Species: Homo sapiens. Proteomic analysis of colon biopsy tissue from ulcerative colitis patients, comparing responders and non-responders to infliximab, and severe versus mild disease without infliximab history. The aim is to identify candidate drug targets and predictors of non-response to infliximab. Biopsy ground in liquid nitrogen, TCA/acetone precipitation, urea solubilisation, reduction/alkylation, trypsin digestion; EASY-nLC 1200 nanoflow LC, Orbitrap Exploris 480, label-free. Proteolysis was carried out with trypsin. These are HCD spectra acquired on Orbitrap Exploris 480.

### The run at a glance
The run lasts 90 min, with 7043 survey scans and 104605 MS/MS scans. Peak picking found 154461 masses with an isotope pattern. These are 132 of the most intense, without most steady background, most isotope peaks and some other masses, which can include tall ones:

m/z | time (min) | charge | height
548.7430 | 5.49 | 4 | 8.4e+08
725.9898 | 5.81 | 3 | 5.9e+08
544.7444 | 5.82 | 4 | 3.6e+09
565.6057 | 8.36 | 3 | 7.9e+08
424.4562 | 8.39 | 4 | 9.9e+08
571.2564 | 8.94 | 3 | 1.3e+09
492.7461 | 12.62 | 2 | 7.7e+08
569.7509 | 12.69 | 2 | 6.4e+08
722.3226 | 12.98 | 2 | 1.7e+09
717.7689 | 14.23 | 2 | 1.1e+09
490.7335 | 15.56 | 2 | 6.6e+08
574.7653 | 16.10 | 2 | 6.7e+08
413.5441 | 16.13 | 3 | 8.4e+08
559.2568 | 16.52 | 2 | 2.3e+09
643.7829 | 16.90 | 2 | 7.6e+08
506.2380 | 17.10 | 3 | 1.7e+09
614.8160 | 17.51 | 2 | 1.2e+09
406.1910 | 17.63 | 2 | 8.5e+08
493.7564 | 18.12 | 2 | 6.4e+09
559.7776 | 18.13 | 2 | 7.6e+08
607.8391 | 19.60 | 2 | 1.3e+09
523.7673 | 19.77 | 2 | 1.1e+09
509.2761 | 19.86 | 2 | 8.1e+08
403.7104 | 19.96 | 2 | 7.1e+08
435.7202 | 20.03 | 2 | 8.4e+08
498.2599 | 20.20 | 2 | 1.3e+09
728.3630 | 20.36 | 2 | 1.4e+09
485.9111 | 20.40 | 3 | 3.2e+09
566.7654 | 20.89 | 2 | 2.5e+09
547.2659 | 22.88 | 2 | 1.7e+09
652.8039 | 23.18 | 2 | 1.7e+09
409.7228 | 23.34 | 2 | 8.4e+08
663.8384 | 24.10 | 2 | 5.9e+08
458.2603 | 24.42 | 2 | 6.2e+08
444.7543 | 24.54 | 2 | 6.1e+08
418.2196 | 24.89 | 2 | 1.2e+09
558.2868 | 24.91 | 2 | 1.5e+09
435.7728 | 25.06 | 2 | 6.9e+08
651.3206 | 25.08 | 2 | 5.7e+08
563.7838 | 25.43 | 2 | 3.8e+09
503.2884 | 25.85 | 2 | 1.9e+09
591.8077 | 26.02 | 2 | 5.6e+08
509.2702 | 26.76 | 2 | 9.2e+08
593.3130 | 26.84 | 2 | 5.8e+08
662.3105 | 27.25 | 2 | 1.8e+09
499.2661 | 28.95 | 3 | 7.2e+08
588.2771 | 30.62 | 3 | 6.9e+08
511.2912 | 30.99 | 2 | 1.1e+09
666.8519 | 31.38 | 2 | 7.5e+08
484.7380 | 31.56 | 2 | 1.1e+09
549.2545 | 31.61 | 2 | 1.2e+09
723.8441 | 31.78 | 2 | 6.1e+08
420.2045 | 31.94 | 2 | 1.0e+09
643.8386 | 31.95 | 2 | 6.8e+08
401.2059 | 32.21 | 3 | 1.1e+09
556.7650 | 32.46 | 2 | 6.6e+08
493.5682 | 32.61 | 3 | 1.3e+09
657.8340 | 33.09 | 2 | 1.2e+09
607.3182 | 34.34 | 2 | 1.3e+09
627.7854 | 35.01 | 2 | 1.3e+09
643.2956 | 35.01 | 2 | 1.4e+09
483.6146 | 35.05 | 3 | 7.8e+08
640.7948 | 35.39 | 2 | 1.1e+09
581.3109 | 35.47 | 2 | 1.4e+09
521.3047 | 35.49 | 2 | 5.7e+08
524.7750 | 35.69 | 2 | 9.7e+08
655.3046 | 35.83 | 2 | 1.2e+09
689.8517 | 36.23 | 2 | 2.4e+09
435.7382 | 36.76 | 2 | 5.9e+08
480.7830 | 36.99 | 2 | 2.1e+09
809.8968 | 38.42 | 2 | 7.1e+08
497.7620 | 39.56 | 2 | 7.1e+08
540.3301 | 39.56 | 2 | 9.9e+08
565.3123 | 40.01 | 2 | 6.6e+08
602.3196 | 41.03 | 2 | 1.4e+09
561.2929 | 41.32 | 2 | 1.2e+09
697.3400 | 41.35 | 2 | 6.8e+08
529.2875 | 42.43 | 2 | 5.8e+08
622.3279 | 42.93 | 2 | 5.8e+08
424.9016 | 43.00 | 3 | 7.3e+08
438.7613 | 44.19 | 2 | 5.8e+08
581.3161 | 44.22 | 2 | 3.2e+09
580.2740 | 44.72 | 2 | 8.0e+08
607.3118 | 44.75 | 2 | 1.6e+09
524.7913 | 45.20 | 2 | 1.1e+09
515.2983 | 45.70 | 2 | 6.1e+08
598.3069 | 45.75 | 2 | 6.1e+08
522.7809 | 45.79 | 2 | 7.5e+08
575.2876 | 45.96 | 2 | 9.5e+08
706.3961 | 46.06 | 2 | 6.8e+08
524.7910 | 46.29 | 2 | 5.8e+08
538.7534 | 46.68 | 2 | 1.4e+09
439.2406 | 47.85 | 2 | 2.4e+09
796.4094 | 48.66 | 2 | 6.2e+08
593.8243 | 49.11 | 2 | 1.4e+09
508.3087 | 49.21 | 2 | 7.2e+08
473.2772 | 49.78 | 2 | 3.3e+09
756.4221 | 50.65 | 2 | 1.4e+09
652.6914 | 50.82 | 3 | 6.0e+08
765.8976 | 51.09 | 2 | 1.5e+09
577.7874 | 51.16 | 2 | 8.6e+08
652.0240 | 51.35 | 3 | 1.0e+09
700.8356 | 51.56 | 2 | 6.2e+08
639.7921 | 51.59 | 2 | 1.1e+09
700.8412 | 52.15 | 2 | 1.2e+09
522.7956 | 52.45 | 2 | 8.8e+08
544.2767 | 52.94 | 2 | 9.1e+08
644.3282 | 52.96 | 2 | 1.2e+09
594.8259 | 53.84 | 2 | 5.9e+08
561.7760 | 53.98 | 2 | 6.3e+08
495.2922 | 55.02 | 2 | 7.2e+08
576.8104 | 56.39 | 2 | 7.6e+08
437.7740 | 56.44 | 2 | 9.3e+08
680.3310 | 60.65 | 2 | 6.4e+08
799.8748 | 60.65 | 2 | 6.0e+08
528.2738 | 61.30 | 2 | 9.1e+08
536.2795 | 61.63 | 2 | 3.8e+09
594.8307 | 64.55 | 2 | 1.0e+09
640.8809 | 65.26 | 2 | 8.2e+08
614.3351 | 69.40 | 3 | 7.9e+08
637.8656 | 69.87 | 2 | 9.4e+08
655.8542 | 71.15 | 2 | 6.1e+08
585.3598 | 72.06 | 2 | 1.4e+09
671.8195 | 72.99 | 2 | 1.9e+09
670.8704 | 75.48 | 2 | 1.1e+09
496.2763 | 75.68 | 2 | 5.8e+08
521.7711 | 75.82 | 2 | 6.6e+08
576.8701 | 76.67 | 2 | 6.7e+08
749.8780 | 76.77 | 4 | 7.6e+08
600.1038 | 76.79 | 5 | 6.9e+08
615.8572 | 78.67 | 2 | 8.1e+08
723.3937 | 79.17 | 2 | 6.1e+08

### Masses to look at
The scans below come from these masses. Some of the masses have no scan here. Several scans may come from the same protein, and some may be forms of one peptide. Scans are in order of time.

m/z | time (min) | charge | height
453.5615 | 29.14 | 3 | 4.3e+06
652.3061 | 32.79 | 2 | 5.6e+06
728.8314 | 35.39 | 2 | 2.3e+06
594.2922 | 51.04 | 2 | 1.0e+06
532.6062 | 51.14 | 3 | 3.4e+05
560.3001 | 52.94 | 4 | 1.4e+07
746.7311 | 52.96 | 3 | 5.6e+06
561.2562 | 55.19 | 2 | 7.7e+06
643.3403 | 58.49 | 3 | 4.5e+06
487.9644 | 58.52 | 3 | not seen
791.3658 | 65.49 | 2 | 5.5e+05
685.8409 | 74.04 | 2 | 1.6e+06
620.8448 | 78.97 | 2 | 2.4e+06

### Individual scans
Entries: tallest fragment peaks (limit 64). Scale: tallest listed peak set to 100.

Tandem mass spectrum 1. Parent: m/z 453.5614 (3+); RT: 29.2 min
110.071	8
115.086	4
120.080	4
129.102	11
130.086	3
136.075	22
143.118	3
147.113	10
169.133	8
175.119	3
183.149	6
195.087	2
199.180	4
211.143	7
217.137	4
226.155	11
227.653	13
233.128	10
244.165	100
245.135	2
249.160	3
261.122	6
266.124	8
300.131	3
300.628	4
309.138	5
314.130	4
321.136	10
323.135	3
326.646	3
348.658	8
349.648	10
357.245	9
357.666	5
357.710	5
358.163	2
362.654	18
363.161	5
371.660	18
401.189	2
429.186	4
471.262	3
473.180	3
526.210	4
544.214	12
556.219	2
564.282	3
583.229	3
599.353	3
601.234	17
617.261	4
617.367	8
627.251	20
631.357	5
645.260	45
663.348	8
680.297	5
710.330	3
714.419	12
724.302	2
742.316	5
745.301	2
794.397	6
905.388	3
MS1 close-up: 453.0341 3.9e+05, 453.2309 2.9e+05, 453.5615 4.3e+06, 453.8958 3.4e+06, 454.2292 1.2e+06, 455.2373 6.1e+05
Assigned peaks:
y1 +K	147.113
y2 +P	244.165
y3 +L	357.245
y4^2 +P	227.653
y5 +Y	617.367
y6 +P	714.419
y6^2	357.710
b3 +AGH	266.124
b4 +Y	429.186
b5 +D	544.214
b6 +T	645.260
b6^2	323.135
b7 +P	742.316
b7^2	371.660
b8 +Y	905.388
y1-18	129.102
y1-17	130.086
y2-18	226.155
b5-18	526.210
b6-18	627.251
b6-18^2	314.130
b7-18	724.302
b7-18^2	362.654
a4	401.189
int. PL-28	183.149
int. GH	195.087
int. PL	211.143
int. PY-28	233.128
int. PY	261.122
int. PYPL	471.262
int. GHYD	473.180
imm H	110.071
imm Y	136.075
Candidate: AGHYDTPYPLPK, very high, 99%
From: Aminopeptidase N (ANPEP, P15144)

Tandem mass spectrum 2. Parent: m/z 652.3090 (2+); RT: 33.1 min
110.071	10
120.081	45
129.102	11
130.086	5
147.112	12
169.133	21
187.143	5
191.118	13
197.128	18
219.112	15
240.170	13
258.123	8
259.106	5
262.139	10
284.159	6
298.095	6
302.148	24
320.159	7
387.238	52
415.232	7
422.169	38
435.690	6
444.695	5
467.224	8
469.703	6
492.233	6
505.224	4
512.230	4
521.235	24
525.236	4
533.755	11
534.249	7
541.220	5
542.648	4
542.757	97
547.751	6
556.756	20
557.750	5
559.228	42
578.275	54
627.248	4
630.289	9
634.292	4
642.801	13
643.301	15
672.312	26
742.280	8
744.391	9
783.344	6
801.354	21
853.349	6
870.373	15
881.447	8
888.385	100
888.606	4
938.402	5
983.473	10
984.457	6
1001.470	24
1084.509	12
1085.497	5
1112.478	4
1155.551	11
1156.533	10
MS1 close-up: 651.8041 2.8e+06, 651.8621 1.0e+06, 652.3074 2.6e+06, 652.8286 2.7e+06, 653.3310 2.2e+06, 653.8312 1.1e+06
Assigned peaks:
y1 +K	147.112
y2 +D	262.139
y4 +TE	492.233
y1-18	129.102
y1-17	130.086
precursor-18^2	643.301
Candidate: KYYDAK(carb)TEDK, very low, 25%; or K(carb)YYDAKTEDK, very low, 10%; or something unlisted, moderate, 65%
From: Caspase-4 (CASP4, P49662), if the peptide is right

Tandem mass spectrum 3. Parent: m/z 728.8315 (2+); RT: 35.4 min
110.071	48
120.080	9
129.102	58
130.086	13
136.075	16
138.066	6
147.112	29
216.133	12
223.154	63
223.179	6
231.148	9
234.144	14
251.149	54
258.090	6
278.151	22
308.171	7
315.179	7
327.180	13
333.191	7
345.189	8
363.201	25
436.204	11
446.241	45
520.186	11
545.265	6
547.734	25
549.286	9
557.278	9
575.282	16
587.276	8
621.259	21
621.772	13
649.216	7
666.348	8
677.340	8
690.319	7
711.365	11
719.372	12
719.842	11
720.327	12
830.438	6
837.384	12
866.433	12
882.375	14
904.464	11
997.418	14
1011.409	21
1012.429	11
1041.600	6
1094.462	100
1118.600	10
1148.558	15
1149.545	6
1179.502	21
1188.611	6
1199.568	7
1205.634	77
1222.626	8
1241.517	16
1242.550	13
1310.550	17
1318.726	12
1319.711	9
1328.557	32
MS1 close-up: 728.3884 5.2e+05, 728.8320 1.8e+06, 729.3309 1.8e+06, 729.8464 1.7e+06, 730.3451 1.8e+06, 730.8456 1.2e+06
Assigned peaks:
y1 +K	147.112
y2 +M	278.151
y4 +PA	446.241
y5 +E	575.282
y6 +D	690.319
y7 +F	837.384
y8 +C(cam)	997.418
y9 +P	1094.462
y9^2	547.734
y10 +F	1241.517
y10^2	621.259
y11 +S	1328.557
b2 +KS	216.133
b3 +F	363.201
b7	882.375
b8 +E	1011.409
b10 +PA	1179.502
b11 +M	1310.550
y1-18	129.102
y1-17	130.086
y5-18	557.278
b3-18	345.189
precursor-17^2	720.327
int. PC(cam)	258.090
int. PC(cam)FD	520.186
imm F	120.080
Candidate: KSFPC(cam)FDEPAMK, very high, 99%
From: Aminopeptidase N (ANPEP, P15144)

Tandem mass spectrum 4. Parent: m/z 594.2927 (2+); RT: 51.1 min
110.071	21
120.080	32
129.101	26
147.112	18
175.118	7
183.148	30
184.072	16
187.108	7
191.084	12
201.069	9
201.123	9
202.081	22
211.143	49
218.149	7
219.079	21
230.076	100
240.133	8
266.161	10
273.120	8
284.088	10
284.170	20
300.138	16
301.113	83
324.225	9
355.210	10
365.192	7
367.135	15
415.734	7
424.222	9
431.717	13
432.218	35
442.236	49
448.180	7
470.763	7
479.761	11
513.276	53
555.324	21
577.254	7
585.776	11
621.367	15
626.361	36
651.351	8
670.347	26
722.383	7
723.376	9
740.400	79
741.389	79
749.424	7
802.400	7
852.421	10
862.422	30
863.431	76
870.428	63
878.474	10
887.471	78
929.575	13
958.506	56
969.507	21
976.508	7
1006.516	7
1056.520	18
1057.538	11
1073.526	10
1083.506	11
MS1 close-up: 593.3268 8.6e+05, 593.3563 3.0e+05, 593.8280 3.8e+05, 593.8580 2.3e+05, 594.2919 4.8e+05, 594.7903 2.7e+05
Assigned peaks:
y1 +K	147.112
y2 +H	284.170
y3 +A	355.210
y4 +S	442.236
y5 +A	513.276
y6 +L	626.361
y7 +N	740.400
y8 +F	887.471
y9 +A	958.506
y9^2	479.761
y10 +D	1073.526
b2 +ND	230.076
b3 +A	301.113
b4 +F	448.180
y1-18	129.101
y2-18	266.161
y4-18	424.222
y7-18	722.383
y7-17	723.376
y10-17	1056.520
b3-17	284.088
a2	202.081
a3	273.120
precursor-17^2	585.776
imm H	110.071
imm F	120.080
Candidate: NDAFNLASAHK, very high, 99%
From: Aminopeptidase N (ANPEP, P15144)

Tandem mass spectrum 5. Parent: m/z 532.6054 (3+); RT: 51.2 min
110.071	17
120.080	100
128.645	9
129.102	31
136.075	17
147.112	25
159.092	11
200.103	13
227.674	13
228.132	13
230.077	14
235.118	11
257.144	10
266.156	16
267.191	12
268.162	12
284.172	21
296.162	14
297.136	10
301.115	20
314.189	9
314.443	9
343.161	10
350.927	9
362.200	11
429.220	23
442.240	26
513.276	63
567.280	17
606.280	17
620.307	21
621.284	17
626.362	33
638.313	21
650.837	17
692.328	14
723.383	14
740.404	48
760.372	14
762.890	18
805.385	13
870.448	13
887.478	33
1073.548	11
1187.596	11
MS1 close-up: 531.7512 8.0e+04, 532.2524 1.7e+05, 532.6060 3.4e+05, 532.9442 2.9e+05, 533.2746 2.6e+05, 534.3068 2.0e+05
Assigned peaks: no ion series assigned
Candidate: not identified

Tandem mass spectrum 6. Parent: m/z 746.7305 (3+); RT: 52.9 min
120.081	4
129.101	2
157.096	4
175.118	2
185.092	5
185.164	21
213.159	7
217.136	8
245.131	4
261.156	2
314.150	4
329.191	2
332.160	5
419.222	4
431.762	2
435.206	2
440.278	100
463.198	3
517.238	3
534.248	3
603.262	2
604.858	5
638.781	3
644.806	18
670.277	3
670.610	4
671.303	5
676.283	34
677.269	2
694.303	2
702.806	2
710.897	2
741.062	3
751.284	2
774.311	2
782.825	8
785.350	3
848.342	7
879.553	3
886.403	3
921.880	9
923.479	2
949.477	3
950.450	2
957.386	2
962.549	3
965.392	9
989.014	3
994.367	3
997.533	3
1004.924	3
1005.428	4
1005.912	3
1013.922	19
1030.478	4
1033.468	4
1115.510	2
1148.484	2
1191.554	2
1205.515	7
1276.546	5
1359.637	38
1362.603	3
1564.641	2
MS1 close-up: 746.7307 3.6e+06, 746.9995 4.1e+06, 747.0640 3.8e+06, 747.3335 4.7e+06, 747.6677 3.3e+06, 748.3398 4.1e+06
Assigned peaks:
y1 +R	175.118
y3 +PG	329.191
y8	879.553
y8^2	440.278
y11^2 +TLD	604.858
y13^2 +PD	710.897
y18^2	997.533
b2 +MI	245.131
b9	1030.478
b12 +TLD	1359.637
y8-17^2	431.762
y18-17^2	989.014
a2	217.136
precursor-17^3	741.062
Candidate: MIMATNRPDTLDPALLRPGR, high, 90%
From: 26S proteasome regulatory subunit 10B (PSMC6, P62333)

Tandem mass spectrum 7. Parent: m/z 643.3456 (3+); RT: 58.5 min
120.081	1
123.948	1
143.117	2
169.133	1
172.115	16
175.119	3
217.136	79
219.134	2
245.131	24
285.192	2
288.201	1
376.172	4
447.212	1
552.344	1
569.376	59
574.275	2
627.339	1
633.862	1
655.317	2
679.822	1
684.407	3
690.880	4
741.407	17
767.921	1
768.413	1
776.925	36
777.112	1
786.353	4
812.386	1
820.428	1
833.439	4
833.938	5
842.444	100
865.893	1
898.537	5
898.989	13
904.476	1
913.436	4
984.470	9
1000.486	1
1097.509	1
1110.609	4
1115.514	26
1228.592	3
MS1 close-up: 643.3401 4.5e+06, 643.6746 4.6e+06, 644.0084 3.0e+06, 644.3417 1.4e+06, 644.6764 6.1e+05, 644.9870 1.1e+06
Relative to scan 6, this peptide measures about 310.15 Da lighter. Shared peaks include that scan's b2 and y1. Shifted by that mass, divided by the ion's charge: that scan's y18^2 to 842.444 (y15^2 here).
Assigned peaks:
y1 +R	175.119
y2 +L	288.201
y5 +PAL	569.376
y5^2	285.192
y6 +D	684.407
y8 +TL	898.537
y10 +PD	1110.609
y11^2 +R	633.862
y12^2 +N	690.880
y13^2 +T	741.407
y14^2 +A	776.925
y15^2 +M	842.444
y16^2 +I	898.989
b2 +MI	245.131
b3 +M	376.172
b4 +A	447.212
y5-17	552.344
y14-18^2	767.921
y14-17^2	768.413
y15-18^2	833.439
y15-17^2	833.938
a2	217.136
Candidate: MIMATNRPDTLDPALLR, high, 90%
From: 26S proteasome regulatory subunit 10B (PSMC6, P62333)

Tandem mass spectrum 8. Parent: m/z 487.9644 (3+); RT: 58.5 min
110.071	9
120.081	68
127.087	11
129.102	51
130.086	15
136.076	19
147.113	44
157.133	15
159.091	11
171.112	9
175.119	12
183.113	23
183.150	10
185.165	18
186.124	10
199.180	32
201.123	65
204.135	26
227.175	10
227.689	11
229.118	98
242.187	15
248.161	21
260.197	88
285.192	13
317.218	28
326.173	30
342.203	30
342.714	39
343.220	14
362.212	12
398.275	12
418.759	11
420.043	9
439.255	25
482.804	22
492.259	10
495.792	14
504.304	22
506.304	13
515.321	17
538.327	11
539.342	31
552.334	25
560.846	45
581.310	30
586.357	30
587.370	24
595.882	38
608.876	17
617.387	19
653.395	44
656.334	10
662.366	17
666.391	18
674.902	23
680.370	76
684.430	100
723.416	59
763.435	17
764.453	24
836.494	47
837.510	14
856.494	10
Assigned peaks:
y1 +K	147.113
y2 +T	248.161
y5 +GPI	515.321
y6 +A	586.357
y7 +H	723.416
y7^2	362.212
y8 +I	836.494
y9^2 +K(carb)	504.304
y10^2 +L	560.846
y11^2 +I	617.387
y12^2 +D	674.902
b2 +LD	229.118
b3 +I	342.203
y1-18	129.102
y1-17	130.086
y9-17^2	495.792
y10-17^2	552.334
y11-17^2	608.876
y12-17^2	666.391
a2	201.123
int. ILK(carb)	398.275
imm H	110.071
Candidate: LDILK(carb)IHAGPITK, high, 90%
From: 26S proteasome regulatory subunit 10B (PSMC6, P62333)

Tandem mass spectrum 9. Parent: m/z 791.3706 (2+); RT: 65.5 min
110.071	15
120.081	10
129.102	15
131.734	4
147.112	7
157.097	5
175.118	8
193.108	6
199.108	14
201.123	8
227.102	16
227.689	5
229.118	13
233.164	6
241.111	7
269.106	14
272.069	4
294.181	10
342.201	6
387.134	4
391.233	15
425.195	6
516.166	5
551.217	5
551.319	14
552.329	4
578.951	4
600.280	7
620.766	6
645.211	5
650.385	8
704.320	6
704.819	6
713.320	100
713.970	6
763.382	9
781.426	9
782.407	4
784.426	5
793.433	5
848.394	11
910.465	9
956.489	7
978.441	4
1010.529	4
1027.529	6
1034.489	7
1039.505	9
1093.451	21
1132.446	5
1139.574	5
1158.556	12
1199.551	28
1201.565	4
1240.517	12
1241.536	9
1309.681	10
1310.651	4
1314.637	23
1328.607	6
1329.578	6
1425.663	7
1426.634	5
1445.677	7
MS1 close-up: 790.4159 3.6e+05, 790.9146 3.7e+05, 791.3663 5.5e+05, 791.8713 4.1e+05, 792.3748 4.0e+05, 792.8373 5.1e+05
Assigned peaks:
y1 +K	147.112
y2 +F	294.181
y5 +SGL	551.319
y6 +V	650.385
y7 +M	781.426
y8 +E	910.465
y9 +E	1039.505
y10 +C(cam)	1199.551
y10^2	600.280
y11 +E	1328.607
y12 +P	1425.663
y12^2	713.320
b2 +GV	157.097
y12-18^2	704.320
y12-17^2	704.819
a2	129.102
int. PE-28	199.108
int. PE	227.102
int. PEC(cam)	387.134
imm F	120.081
Candidate: GVPEC(cam)EEMVSGLFK, very high, 99%
From: Aminopeptidase N (ANPEP, P15144)

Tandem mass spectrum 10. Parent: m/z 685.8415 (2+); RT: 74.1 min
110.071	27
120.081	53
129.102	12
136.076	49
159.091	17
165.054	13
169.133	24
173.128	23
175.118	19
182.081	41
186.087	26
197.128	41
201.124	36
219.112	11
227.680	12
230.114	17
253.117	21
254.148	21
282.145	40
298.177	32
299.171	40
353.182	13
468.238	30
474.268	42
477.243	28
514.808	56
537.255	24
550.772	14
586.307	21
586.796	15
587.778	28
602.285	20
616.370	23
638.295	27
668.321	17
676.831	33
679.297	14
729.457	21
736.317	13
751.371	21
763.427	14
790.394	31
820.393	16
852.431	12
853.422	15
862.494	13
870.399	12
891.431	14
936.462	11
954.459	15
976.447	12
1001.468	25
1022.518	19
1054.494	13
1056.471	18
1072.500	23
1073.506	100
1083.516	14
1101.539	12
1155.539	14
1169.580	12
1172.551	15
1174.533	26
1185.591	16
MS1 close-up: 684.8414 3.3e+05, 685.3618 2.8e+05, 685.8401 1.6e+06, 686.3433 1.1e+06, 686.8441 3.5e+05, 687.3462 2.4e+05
Assigned peaks:
y1 +Y	182.081
y2 +A	253.117
y5 +HTF	638.295
y6 +L	751.371
y8 +SY	1001.468
y9 +A	1072.500
y10 +L	1185.591
b2 +QG	186.087
b3 +L	299.171
y9-18	1054.494
b3-17	282.145
b4-17	353.182
b6-18	602.285
b8-18	852.431
b8-17	853.422
b9-17	954.459
b9-18^2	477.243
b10-17	1101.539
b10-18^2	550.772
b11-17^2	586.796
precursor-18^2	676.831
int. FA	219.112
imm H	110.071
imm F	120.081
imm Y	136.076
Candidate: QGLASYLHTFAY, very high, 99%
From: Aminopeptidase N (ANPEP, P15144)

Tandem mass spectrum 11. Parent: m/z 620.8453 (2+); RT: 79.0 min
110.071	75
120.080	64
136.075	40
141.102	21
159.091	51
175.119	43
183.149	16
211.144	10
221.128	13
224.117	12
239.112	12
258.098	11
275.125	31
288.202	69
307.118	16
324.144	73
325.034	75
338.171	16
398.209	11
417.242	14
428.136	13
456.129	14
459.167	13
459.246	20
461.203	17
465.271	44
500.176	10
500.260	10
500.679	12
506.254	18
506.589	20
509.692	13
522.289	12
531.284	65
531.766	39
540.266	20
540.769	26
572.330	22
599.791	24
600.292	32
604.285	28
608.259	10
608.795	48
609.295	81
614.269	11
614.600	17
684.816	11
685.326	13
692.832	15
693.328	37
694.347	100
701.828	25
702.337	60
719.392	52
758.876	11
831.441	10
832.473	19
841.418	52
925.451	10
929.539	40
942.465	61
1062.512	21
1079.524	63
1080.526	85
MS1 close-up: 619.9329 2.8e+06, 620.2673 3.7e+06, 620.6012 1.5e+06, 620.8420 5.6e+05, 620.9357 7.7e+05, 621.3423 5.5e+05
Assigned peaks:
y1 +R	175.119
y3 +HF	459.246
y4 +I	572.330
y5 +F	719.392
y6 +L	832.473
y7 +P	929.539
y7^2	465.271
b5	522.289
imm H	110.071
imm F	120.080
Candidate: (pyro)-QVTPLFIHFR, very high, 99%
From: Aminopeptidase N (ANPEP, P15144)

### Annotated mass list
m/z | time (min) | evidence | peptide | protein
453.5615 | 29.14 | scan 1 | AGHYDTPYPLPK | ANPEP
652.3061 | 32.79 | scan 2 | KYYDAK(carb)TEDK (only a guess) | CASP4, if the peptide is right
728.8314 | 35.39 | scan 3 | KSFPC(cam)FDEPAMK | ANPEP
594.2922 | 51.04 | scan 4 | NDAFNLASAHK | ANPEP
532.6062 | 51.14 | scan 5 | no label | -
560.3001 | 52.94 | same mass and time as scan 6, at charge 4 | MIMATNRPDTLDPALLRPGR | PSMC6
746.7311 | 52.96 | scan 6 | MIMATNRPDTLDPALLRPGR | PSMC6
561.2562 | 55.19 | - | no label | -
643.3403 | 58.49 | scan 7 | MIMATNRPDTLDPALLR | PSMC6
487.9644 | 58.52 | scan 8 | LDILK(carb)IHAGPITK | PSMC6
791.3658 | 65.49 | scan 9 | GVPEC(cam)EEMVSGLFK | ANPEP
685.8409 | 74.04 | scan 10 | QGLASYLHTFAY | ANPEP
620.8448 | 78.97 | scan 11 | (pyro)-QVTPLFIHFR | ANPEP

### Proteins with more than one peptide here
- Scans 1, 3, 4, 9, 10 and 11: 6 peptides of Aminopeptidase N (ANPEP, P15144). These scans cover residues 219-230, 329-340, 498-509, 663-673, 725-734 and 764-777 of its 967 residues.
- Scans 6, 7 and 8: 3 peptides of 26S proteasome regulatory subunit 10B (PSMC6, P62333). These scans cover residues 275-294 and 310-322 of its 389 residues.